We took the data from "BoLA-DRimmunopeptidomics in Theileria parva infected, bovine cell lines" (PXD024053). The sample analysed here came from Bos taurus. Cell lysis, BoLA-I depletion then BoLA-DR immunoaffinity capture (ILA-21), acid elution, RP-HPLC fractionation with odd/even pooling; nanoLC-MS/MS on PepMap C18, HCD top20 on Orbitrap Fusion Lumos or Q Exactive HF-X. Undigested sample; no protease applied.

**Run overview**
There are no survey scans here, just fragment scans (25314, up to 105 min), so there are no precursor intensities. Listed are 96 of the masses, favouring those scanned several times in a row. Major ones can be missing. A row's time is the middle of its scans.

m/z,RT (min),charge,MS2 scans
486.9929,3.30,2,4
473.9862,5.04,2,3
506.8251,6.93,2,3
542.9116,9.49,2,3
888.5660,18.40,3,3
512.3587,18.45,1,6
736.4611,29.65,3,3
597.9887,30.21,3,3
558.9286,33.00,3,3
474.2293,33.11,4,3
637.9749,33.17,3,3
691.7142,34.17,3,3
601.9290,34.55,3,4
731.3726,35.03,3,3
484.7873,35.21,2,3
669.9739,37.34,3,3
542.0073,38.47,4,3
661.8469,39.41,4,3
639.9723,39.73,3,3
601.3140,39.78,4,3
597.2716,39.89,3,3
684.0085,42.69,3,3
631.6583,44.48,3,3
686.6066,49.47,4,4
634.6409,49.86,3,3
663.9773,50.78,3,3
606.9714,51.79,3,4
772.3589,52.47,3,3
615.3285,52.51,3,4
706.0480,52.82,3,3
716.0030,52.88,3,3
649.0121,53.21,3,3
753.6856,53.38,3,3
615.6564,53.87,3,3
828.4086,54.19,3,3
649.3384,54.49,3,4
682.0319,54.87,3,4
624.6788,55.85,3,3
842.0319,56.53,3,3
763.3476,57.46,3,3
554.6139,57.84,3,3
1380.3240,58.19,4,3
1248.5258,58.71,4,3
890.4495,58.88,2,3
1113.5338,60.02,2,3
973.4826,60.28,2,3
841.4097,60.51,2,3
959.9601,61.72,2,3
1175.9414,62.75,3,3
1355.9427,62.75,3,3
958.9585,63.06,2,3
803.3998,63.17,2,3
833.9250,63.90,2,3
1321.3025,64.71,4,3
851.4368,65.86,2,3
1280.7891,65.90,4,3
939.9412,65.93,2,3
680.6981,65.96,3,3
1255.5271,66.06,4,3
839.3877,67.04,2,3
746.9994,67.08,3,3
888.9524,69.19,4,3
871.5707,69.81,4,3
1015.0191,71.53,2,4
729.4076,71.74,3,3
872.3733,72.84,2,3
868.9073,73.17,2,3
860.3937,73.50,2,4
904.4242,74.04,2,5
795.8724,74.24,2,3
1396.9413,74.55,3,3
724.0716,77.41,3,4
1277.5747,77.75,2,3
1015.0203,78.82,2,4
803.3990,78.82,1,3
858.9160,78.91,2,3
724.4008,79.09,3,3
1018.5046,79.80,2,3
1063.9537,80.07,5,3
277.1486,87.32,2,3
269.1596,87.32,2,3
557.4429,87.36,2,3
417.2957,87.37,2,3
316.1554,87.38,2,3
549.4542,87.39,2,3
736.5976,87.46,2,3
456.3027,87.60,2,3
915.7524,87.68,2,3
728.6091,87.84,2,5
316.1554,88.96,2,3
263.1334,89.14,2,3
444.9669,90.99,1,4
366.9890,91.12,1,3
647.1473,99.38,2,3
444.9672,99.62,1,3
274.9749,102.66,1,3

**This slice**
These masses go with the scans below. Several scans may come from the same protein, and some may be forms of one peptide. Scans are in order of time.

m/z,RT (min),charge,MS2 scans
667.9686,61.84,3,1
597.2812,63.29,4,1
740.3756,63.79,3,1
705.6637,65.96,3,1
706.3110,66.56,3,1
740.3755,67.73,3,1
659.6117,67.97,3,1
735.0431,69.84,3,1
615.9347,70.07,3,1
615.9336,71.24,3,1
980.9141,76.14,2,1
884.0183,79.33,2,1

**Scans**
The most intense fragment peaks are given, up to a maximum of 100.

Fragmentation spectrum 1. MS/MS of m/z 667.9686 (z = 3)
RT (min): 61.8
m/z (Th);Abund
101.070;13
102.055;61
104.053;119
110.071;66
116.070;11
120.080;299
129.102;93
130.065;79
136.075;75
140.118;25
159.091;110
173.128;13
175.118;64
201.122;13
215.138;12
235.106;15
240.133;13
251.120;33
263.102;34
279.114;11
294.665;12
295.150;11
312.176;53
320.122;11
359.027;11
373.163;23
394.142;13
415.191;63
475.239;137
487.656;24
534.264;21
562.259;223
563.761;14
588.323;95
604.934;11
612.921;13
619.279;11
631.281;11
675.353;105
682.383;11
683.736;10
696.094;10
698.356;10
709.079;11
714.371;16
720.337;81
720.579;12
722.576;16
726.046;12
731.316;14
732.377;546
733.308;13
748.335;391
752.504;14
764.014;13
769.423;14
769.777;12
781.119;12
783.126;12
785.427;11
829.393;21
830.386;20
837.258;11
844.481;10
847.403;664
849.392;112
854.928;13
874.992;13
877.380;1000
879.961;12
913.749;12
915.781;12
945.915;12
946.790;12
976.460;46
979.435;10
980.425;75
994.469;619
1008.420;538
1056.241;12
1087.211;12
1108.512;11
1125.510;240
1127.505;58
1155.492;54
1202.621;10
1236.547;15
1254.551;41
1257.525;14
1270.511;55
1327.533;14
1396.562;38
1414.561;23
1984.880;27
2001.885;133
First choice: REEFWEMFDGSLYHR (99%)
Source protein: Delta(24)-sterol reductase (DHCR24, A0A3Q1M7E0)
Labelled peaks: 877.380 -> b6+; 847.403 -> y7+; 994.469 -> y8+; 732.377 -> y6+; 1008.420 -> b7+; 748.335 -> b5+; 120.080 -> imm(F); 1125.510 -> y9+; 562.259 -> b4+; 475.239 -> y3+; 2001.885 -> precursor+; 104.053 -> imm(M); 159.091 -> imm(W); 675.353 -> y5+; 588.323 -> y4+; 136.075 -> imm(Y); 980.425 -> a7+; 110.071 -> imm(H); 175.118 -> y1+; 415.191 -> b3+; 102.055 -> imm(E); 1270.511 -> b9+; 1155.492 -> b8+; 312.176 -> y2+; 976.460 -> y8-H2O+; 1254.551 -> y10+; 1396.562 -> b11-H2O+; 263.102 -> internal FD; 251.120 -> internal MF-CO; 1414.561 -> b11+; 534.264 -> a4+; 829.393 -> y7-H2O+; 714.371 -> y6-H2O+; 1236.547 -> y10-H2O+; 235.106 -> internal FD-CO; 731.316 -> b5-NH3+; 1327.533 -> b10+; 201.122 -> internal SL; 394.142 -> internal MFD; 173.128 -> internal SL-CO; 294.665 -> y4++; 320.122 -> internal FDG; 279.114 -> internal MF; 295.150 -> y2-NH3+

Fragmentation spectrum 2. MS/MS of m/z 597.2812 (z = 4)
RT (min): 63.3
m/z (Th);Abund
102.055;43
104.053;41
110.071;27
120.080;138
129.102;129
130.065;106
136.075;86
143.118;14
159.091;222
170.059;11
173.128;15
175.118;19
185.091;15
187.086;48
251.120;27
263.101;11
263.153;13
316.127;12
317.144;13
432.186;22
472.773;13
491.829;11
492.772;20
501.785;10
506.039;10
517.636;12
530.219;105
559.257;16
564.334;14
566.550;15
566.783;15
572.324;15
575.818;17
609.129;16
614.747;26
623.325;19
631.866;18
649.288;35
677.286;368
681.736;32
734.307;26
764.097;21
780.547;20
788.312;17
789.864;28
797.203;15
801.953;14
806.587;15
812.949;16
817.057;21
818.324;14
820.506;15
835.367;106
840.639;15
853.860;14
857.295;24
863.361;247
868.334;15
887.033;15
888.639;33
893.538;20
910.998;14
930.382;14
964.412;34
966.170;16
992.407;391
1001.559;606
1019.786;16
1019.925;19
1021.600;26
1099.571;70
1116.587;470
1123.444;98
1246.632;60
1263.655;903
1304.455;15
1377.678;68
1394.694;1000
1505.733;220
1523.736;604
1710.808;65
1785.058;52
First choice: DREEFWEMFDGSLYHRLR (98%)
Source protein: Delta(24)-sterol reductase (DHCR24, A0A3Q1M7E0)
Labelled peaks: 1394.694 -> y11+; 1263.655 -> y10+; 1001.559 -> y8+; 1523.736 -> y12+; 1116.587 -> y9+; 992.407 -> b7+; 677.286 -> b5+; 863.361 -> b6+; 159.091 -> imm(W); 1505.733 -> y12-H2O+; 120.080 -> imm(F); 835.367 -> a6+; 530.219 -> b4+; 1123.444 -> b8+; 136.075 -> imm(Y); 1377.678 -> y11-NH3+; 1246.632 -> y10-NH3+; 102.055 -> imm(E); 104.053 -> imm(M); 649.288 -> a5+; 964.412 -> a7+; 110.071 -> imm(H); 432.186 -> b6++; 492.772 -> y8-NH3++; 623.325 -> y10-H2O++; 175.118 -> y1+; 564.334 -> y4-NH3+; 472.773 -> y7++; 316.127 -> internal WE; 263.101 -> internal FD

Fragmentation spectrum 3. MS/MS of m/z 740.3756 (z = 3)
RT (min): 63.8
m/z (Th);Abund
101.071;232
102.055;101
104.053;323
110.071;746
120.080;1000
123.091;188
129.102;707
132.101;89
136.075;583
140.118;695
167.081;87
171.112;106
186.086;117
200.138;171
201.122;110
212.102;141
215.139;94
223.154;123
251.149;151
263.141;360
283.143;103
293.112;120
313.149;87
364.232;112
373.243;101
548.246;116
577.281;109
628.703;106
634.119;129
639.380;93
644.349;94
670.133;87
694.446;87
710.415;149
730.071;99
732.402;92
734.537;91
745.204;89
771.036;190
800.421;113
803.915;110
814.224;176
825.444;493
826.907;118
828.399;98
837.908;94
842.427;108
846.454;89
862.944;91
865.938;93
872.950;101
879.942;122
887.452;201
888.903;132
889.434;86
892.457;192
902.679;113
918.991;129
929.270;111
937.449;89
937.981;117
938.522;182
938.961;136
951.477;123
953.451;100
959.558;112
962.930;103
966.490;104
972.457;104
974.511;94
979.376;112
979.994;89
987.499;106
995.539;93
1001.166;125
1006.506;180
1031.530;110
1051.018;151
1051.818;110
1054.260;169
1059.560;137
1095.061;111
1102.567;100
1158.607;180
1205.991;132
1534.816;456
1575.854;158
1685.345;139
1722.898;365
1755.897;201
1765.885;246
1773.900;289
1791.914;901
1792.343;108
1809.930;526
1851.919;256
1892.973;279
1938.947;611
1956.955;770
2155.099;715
First choice: PTAKQLADIGYKTFSTSM(+15.99)ML (95%)
Source protein: Cytochrome c oxidase assembly protein COX14 (COX14, Q1RMH3)
Labelled peaks: 120.080 -> imm(F); 1791.914 -> b17-H2O+; 1956.955 -> b18+; 1938.947 -> b18-H2O+; 136.075 -> imm(Y); 1809.930 -> b17+; 825.444 -> b8+; 1534.816 -> b14+; 1722.898 -> b16+; 263.141 -> y2+; 104.053 -> imm(M); 1892.973 -> b18-CH4SO+; 101.071 -> imm(Q); 938.522 -> b9+; 1158.607 -> b11+; 710.415 -> b7+; 171.112 -> a2+; 966.490 -> y17-H2O++; 995.539 -> b10+; 639.380 -> b6+; 132.101 -> y1+

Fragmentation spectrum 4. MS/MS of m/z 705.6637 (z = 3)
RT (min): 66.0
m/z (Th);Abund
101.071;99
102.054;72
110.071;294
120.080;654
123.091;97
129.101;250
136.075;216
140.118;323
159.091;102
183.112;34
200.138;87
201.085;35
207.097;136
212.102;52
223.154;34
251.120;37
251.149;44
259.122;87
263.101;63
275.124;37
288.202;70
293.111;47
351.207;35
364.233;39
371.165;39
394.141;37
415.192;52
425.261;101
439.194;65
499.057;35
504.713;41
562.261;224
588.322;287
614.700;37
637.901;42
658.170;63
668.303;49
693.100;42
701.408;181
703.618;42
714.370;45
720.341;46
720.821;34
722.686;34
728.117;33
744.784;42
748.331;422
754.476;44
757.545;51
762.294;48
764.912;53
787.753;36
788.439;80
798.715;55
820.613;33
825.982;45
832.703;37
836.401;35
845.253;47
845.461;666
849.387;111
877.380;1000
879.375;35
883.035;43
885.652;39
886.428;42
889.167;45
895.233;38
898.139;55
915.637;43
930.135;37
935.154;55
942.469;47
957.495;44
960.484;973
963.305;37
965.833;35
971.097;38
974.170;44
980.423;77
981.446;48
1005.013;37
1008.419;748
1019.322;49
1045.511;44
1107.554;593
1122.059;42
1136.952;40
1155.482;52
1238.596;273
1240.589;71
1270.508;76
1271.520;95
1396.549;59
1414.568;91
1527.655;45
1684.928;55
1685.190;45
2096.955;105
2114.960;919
Relative to scan 1, this peptide measures about 113.09 Da heavier. Shared peaks include that scan's b3+, b4+, b5+, b6+, b7+, b8+, b9+ and b11+. Moved by the same mass, divided by the ion's charge: scan 1's y1+ to 288.202 (y2+ here), y2+ to 425.261 (y3+ here), y3+ to 588.322 (y4+ here), y4+ to 701.408 (y5+ here), y4++ to 351.207 (y5++ here).
First choice: REEFWEMFDGSLYHRL (99%)
Source protein: Delta(24)-sterol reductase (DHCR24, A0A3Q1M7E0)
Labelled peaks: 877.380 -> b6+; 960.484 -> y8+; 2114.960 -> precursor+; 1008.419 -> b7+; 845.461 -> y7+; 120.080 -> imm(F); 1107.554 -> y9+; 748.331 -> b5+; 110.071 -> imm(H); 588.322 -> y4+; 1238.596 -> y10+; 562.261 -> b4+; 136.075 -> imm(Y); 701.408 -> y5+; 849.387 -> a6+; 159.091 -> imm(W); 425.261 -> y3+; 1271.520 -> b9+ 13C; 1414.568 -> b11+; 788.439 -> y6+; 980.423 -> a7+; 1270.508 -> b9+; 102.054 -> imm(E); 288.202 -> y2+; 439.194 -> b6++; 263.101 -> internal FD; 1396.549 -> b11-H2O+; 415.192 -> b3+; 1155.482 -> b8+; 942.469 -> y8-H2O+; 720.341 -> a5+; 1527.655 -> b12+; 504.713 -> b7++; 394.141 -> internal MFD; 351.207 -> y5++

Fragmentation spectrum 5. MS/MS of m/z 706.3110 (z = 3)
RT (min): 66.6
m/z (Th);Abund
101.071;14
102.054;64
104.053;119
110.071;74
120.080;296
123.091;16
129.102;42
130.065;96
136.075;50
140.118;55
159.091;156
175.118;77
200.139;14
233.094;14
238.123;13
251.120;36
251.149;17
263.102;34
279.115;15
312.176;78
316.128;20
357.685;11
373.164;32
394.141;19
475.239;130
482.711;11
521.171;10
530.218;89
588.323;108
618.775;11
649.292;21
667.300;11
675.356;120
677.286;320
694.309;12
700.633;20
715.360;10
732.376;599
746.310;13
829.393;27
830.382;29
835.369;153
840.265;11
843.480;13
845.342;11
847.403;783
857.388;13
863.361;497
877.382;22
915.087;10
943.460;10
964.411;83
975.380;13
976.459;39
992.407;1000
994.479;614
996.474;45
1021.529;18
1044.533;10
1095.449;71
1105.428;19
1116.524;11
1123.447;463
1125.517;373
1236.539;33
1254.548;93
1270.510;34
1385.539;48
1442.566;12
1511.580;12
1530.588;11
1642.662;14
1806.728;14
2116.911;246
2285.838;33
Relative to scan 1, this peptide measures about 115.03 Da heavier. Recurring here: that scan's y3+, y4+, y5+, y6+, y7+, y8+, y9+ and y10+. Shifted by that mass: that scan's b3+ to 530.218 (b4+ here), b4+ to 677.286 (b5+ here), b5+ to 863.361 (b6+ here), b6+ to 992.407 (b7+ here), b7+ to 1123.447 (b8+ here).
First choice: DREEFWEMFDGSLYHR (99%)
Source protein: Delta(24)-sterol reductase (DHCR24, A0A3Q1M7E0)
Labelled peaks: 992.407 -> b7+; 847.403 -> y7+; 994.479 -> y8+; 732.376 -> y6+; 863.361 -> b6+; 1123.447 -> b8+; 1125.517 -> y9+; 677.286 -> b5+; 120.080 -> imm(F); 2116.911 -> precursor+; 159.091 -> imm(W); 835.369 -> a6+; 475.239 -> y3+; 675.356 -> y5+; 104.053 -> imm(M); 588.323 -> y4+; 1254.548 -> y10+; 530.218 -> b4+; 964.411 -> a7+; 312.176 -> y2+; 175.118 -> y1+; 110.071 -> imm(H); 1095.449 -> a8+; 102.054 -> imm(E); 136.075 -> imm(Y); 1385.539 -> b10+; 976.459 -> y8-H2O+; 251.120 -> internal MF-CO; 263.102 -> internal FD; 1270.510 -> b9+; 1236.539 -> y10-H2O+; 830.382 -> y7-NH3+; 829.393 -> y7-H2O+; 649.292 -> a5+; 700.633 -> precursor-NH3+++; 316.128 -> internal WE; 394.141 -> internal MFD; 1105.428 -> b8-H2O+; 279.115 -> internal MF; 238.123 -> y3++; 975.380 -> b7-NH3+; 1511.580 -> b12-H2O+; 1442.566 -> b11+; 618.775 -> y10-H2O++; 357.685 -> y6-H2O++

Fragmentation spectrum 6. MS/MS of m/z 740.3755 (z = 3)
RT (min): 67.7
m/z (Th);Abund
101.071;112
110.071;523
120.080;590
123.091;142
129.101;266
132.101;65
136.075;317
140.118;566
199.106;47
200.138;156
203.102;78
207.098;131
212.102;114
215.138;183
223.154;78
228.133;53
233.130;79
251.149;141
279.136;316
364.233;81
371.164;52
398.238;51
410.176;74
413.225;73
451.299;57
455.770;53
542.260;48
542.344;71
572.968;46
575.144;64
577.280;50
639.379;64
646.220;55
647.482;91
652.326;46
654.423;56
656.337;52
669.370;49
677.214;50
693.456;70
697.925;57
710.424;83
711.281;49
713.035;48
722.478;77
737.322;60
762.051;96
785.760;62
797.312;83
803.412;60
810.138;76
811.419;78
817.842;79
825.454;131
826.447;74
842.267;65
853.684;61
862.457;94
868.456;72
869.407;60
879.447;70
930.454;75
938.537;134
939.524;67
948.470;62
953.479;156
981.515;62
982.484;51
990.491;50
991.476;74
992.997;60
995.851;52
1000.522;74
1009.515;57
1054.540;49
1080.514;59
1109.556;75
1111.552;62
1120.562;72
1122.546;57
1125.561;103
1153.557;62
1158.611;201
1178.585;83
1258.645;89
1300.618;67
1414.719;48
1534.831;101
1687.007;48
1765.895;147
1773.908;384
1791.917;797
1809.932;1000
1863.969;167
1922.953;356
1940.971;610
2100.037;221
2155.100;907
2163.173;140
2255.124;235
The same precursor as scan 3, but 4 min later. A modification may sit on another residue here, which would move the fragments between the two sites. The peaks in common include scan 3's b6+, b11+, b14+, b17+ and y1+.
First choice: PTAKQLADIGYKTFSTSMM(+15.99)L (98%)
Source protein: Cytochrome c oxidase assembly protein COX14 (COX14, Q1RMH3)
Labelled peaks: 1809.932 -> b17+; 1791.917 -> b17-H2O+; 1940.971 -> b18+; 120.080 -> imm(F); 1922.953 -> b18-H2O+; 136.075 -> imm(Y); 279.136 -> y2+; 1158.611 -> b11+; 215.138 -> y2-CH4SO+; 101.071 -> imm(Q); 1534.831 -> b14+; 410.176 -> y3+; 413.225 -> b8++; 132.101 -> y1+; 639.379 -> b6+; 869.407 -> y8-CH4SO+; 398.238 -> b4+; 199.106 -> b2+

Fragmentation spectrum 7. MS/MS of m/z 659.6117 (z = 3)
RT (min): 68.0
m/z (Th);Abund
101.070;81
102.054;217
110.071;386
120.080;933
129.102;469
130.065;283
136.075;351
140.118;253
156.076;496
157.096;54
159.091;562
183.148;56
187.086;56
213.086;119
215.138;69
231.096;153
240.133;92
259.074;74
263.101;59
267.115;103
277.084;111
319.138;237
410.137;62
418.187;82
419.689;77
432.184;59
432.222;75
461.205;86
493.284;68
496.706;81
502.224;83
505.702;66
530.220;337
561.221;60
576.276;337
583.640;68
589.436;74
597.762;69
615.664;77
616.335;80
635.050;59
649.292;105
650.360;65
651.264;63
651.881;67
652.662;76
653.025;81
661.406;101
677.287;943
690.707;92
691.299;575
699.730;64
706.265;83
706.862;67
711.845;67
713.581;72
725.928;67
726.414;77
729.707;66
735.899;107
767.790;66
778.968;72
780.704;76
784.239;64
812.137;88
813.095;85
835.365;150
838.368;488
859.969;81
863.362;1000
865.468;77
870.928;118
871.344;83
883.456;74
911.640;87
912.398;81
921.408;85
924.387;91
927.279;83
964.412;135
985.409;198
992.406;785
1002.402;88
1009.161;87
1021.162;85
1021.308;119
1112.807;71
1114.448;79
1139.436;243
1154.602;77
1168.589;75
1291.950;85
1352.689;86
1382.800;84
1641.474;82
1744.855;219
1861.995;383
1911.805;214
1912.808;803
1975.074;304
Compared with scan 5, the neutral mass is about 140.10 Da lighter. Recurring here: scan 5's b4+, b5+, b6+ and b7+. Moved by the same mass: that scan's y9+ to 985.409 (y8+ here), y10+ to 1114.448 (y9+ here).
First choice: DREEFWEM(+15.99)FDGSLYH (99%)
Source protein: Delta(24)-sterol reductase (DHCR24, A0A3Q1M7E0)
Labelled peaks: 863.362 -> b6+; 677.287 -> b5+; 120.080 -> imm(F); 992.406 -> b7+; 691.299 -> y6+; 159.091 -> imm(W); 156.076 -> y1+; 838.368 -> y7+; 110.071 -> imm(H); 136.075 -> imm(Y); 530.220 -> b4+; 576.276 -> y5+; 1139.436 -> b8+; 319.138 -> y2+; 102.054 -> imm(E); 985.409 -> y8+; 835.365 -> a6+; 964.412 -> a7+; 277.084 -> internal EM(+15.99); 649.292 -> a5+; 921.408 -> y8-CH4SO+; 502.224 -> a4+; 496.706 -> b7++; 1114.448 -> y9+; 419.689 -> y7++; 432.222 -> y3+; 259.074 -> internal EM(+15.99)-H2O; 410.137 -> internal M(+15.99)FD; 561.221 -> b8-H2O++; 432.184 -> b6++; 263.101 -> internal FD

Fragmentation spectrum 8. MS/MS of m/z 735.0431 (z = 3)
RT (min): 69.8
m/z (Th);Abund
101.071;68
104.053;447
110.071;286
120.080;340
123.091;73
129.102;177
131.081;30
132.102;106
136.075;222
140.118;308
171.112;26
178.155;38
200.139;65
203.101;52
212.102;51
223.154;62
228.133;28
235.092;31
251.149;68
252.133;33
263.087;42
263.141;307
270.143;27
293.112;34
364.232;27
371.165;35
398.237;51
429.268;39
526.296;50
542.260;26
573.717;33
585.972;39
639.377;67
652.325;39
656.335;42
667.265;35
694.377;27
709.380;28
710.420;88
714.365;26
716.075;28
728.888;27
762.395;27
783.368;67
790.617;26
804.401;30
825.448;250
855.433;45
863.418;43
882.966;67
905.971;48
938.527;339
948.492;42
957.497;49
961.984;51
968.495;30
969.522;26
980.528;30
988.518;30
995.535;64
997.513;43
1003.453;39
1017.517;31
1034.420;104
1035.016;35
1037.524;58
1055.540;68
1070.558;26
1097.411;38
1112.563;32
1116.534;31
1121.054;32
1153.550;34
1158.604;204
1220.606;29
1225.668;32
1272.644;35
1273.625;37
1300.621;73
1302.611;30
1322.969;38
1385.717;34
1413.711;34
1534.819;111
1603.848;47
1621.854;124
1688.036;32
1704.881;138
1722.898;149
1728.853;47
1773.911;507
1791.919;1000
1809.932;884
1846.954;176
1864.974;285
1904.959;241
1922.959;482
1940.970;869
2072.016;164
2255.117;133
Relative to scan 6, this peptide measures about 16.00 Da lighter. Shared peaks include that scan's b4+, b6+, b11+, b14+, b17+, b18+ and y1+. Moved by the same mass: scan 6's y2+ to 263.141.
First choice: PTAKQLADIGYKTFSTSMML (98%)
Source protein: Cytochrome c oxidase assembly protein COX14 (COX14, Q1RMH3)
Labelled peaks: 1791.919 -> b17-H2O+; 1809.932 -> b17+; 1940.970 -> b18+; 1922.959 -> b18-H2O+; 104.053 -> imm(M); 120.080 -> imm(F); 938.527 -> b9+; 263.141 -> y2+; 825.448 -> b8+; 136.075 -> imm(Y); 1158.604 -> b11+; 2072.016 -> b19+; 1722.898 -> b16+; 1704.881 -> b16-H2O+; 1621.854 -> b15+; 1534.819 -> b14+; 132.102 -> y1+; 710.420 -> b7+; 101.071 -> imm(Q); 639.377 -> b6+; 200.139 -> internal AK; 398.237 -> b4+; 961.984 -> b18-H2O++; 526.296 -> b5+; 1603.848 -> b15-H2O+; 263.087 -> internal MM; 252.133 -> b3-H2O+; 235.092 -> internal MM-CO; 694.377 -> b13++; 270.143 -> b3+; 171.112 -> a2+

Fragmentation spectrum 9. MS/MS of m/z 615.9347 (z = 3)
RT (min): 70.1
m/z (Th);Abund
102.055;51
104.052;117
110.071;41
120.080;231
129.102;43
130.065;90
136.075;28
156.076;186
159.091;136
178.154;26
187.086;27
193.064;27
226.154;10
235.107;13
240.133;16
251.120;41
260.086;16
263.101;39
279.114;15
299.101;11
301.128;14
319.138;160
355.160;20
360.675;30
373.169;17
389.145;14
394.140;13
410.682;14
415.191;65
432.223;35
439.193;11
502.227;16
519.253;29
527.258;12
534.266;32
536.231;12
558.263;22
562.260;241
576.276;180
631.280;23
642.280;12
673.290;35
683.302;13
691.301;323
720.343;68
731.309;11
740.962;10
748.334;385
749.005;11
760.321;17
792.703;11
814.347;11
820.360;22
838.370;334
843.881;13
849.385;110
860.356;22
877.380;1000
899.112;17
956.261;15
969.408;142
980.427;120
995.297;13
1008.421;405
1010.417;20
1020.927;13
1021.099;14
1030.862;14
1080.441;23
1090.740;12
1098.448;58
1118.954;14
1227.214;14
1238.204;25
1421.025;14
Relative to scan 1, this peptide measures about 156.10 Da lighter. The peaks in common include scan 1's b3+, b4+, b5+, b6+ and b7+. Shifted by that mass: that scan's y2+ to 156.076 (y1+ here), y3+ to 319.138 (y2+ here), y4+ to 432.223 (y3+ here), y5+ to 519.253 (y4+ here), y6+ to 576.276 (y5+ here).
First choice: REEFWEMFDGSLYH (99%)
Source protein: Delta(24)-sterol reductase (DHCR24, A0A3Q1M7E0)
Labelled peaks: 877.380 -> b6+; 1008.421 -> b7+; 748.334 -> b5+; 838.370 -> y7+; 691.301 -> y6+; 562.260 -> b4+; 120.080 -> imm(F); 156.076 -> y1+; 576.276 -> y5+; 319.138 -> y2+; 969.408 -> y8+; 159.091 -> imm(W); 980.427 -> a7+; 104.052 -> imm(M); 849.385 -> a6+; 720.343 -> a5+; 415.191 -> b3+; 1098.448 -> y9+; 102.055 -> imm(E); 110.071 -> imm(H); 251.120 -> internal MF-CO; 263.101 -> internal FD; 432.223 -> y3+; 673.290 -> y6-H2O+; 534.266 -> a4+; 519.253 -> y4+; 136.075 -> imm(Y); 1080.441 -> y9-H2O+; 820.360 -> y7-H2O+; 860.356 -> b6-NH3+; 558.263 -> y5-H2O+; 373.169 -> internal DGSL; 260.086 -> internal DGS; 279.114 -> internal MF; 301.128 -> y2-H2O+; 410.682 -> y7-H2O++; 235.107 -> internal FD-CO; 394.140 -> internal MFD; 731.309 -> b5-NH3+; 439.193 -> b6++

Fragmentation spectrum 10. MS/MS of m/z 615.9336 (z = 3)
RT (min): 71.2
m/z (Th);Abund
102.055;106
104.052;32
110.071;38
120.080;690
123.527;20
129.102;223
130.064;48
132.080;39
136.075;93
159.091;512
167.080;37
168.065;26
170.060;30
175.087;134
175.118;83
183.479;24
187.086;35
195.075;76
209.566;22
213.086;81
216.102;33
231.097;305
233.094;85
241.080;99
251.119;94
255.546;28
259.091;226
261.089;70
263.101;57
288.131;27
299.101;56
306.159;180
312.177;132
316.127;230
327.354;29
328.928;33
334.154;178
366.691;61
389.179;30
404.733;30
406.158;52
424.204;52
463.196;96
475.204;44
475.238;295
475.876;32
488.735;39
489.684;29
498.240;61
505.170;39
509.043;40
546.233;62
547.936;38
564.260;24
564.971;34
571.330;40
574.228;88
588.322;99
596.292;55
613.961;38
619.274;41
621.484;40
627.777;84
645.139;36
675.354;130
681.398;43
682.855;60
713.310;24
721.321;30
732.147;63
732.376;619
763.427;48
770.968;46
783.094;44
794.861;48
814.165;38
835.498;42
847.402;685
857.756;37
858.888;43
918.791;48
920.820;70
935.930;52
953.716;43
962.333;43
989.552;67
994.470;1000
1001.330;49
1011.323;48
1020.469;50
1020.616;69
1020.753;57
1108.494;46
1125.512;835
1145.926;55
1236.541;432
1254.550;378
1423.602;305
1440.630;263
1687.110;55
Compared with scan 1, the neutral mass is about 156.11 Da lighter. The peaks in common include scan 1's y3+, y4+, y5+, y6+, y7+, y8+, y9+ and y10+. Shifted by that mass: scan 1's b3+ to 259.091 (b2+ here), b4+ to 406.158 (b3+ here).
First choice: EEFWEMFDGSLYHR (99%)
Source protein: Delta(24)-sterol reductase (DHCR24, A0A3Q1M7E0)
Labelled peaks: 994.470 -> y8+; 1125.512 -> y9+; 120.080 -> imm(F); 847.402 -> y7+; 732.376 -> y6+; 159.091 -> imm(W); 1236.541 -> y10-H2O+; 1254.550 -> y10+; 1423.602 -> y11-NH3+; 231.097 -> a2+; 475.238 -> y3+; 1440.630 -> y11+; 316.127 -> internal WE; 259.091 -> b2+; 306.159 -> internal FW-CO; 334.154 -> internal FW; 312.177 -> y2+; 675.354 -> y5+; 102.055 -> a1+; 241.080 -> b2-H2O+; 588.322 -> y4+; 463.196 -> internal EFW; 136.075 -> imm(Y); 574.228 -> b4-H2O+; 233.094 -> internal EM-CO; 627.777 -> y10++; 175.118 -> y1+; 261.089 -> internal EM; 366.691 -> y6++; 263.101 -> internal FD; 424.204 -> y7++; 406.158 -> b3+; 488.735 -> y8-H2O++; 110.071 -> imm(H); 104.052 -> imm(M); 288.131 -> internal WE-CO

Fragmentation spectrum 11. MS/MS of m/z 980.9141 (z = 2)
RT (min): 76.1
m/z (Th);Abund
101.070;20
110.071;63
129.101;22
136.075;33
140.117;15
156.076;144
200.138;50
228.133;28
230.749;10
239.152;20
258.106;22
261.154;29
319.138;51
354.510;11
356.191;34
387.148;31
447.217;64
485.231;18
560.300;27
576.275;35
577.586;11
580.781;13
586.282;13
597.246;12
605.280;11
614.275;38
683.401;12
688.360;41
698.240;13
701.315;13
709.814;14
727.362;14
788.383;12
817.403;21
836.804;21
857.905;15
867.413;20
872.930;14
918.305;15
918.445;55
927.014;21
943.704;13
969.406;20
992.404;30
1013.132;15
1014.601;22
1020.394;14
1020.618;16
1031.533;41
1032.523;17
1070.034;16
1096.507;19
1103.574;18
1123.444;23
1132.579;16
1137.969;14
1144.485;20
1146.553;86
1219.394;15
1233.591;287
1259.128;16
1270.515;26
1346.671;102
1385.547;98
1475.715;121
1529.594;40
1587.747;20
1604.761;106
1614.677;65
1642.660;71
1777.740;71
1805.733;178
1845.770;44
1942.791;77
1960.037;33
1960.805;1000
Against scan 7, this peptide measures about 16.00 Da lighter. Shared peaks include that scan's b7+, y1+, y2+ and y5+. Moved by the same mass: scan 7's b8+ to 1123.444, y8+ to 969.406.
First choice: DREEFWEMFDGSLYH (99%)
Source protein: Delta(24)-sterol reductase (DHCR24, A0A3Q1M7E0)
Labelled peaks: 1960.805 -> precursor+; 1805.733 -> b14+; 156.076 -> y1+; 1385.547 -> b10+; 1642.660 -> b13+; 1777.740 -> a14+; 1614.677 -> a13+; 110.071 -> imm(H); 319.138 -> y2+; 1845.770 -> y14+; 1529.594 -> b12+; 576.275 -> y5+; 136.075 -> imm(Y); 992.404 -> b7+; 1270.515 -> b9+; 1123.444 -> b8+; 969.406 -> y8+
Probable second peptide in the scan: NLQEEISDLTEQLGEGGK, 2+, precursor 980.48. Ions: 228.133 -> b2+; 261.154 -> y3+; 356.191 -> b3+; 447.217 -> y5+; 485.231 -> b4+; 560.300 -> y6+; 614.275 -> b5+; 688.360 -> y7+; 727.362 -> b6+; 817.403 -> y8+; 918.445 -> y9+; 1031.533 -> y10+; 1146.553 -> y11+; 1233.591 -> y12+; 1346.671 -> y13+; 1475.715 -> y14+; 1604.761 -> y15+

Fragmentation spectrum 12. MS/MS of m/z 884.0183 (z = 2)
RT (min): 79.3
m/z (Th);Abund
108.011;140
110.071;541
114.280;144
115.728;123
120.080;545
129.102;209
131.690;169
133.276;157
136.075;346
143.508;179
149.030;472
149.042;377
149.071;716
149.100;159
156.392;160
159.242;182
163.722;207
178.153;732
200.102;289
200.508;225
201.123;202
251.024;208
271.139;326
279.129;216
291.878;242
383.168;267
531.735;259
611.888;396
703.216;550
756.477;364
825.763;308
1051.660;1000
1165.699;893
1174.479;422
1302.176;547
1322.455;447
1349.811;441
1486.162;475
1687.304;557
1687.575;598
First choice: AQAFAINPLLRVINLN (85%)
Source protein: Ran GTPase-activating protein 1 (RANGAP1, A0A3Q1NF03)
Labelled peaks: 1051.660 -> y9+; 1165.699 -> y10+; 120.080 -> imm(F); 1349.811 -> y12+; 271.139 -> b3+; 200.102 -> b2+

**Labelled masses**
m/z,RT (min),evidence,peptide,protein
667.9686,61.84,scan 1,REEFWEMFDGSLYHR,DHCR24
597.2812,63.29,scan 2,DREEFWEMFDGSLYHRLR,DHCR24
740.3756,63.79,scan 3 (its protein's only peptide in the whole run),PTAKQLADIGYKTFSTSM(+15.99)ML,COX14 (rests on one peptide)
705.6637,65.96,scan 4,REEFWEMFDGSLYHRL,DHCR24
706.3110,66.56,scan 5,DREEFWEMFDGSLYHR,DHCR24
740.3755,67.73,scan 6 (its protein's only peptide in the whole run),PTAKQLADIGYKTFSTSMM(+15.99)L,COX14 (rests on one peptide)
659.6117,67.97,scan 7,DREEFWEM(+15.99)FDGSLYH,DHCR24
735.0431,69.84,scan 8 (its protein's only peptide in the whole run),PTAKQLADIGYKTFSTSMML,COX14 (rests on one peptide)
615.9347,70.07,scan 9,REEFWEMFDGSLYH,DHCR24
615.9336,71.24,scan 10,EEFWEMFDGSLYHR,DHCR24
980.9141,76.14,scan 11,DREEFWEMFDGSLYH,DHCR24
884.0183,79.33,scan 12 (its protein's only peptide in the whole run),AQAFAINPLLRVINLN,RANGAP1 (rests on one peptide)

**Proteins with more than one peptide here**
- Scans 1, 2, 4, 5, 7, 9, 10 and 11: 7 peptides of Delta(24)-sterol reductase (DHCR24, A0A3Q1M7E0). These scans cover residues 477-494 of its 555 residues.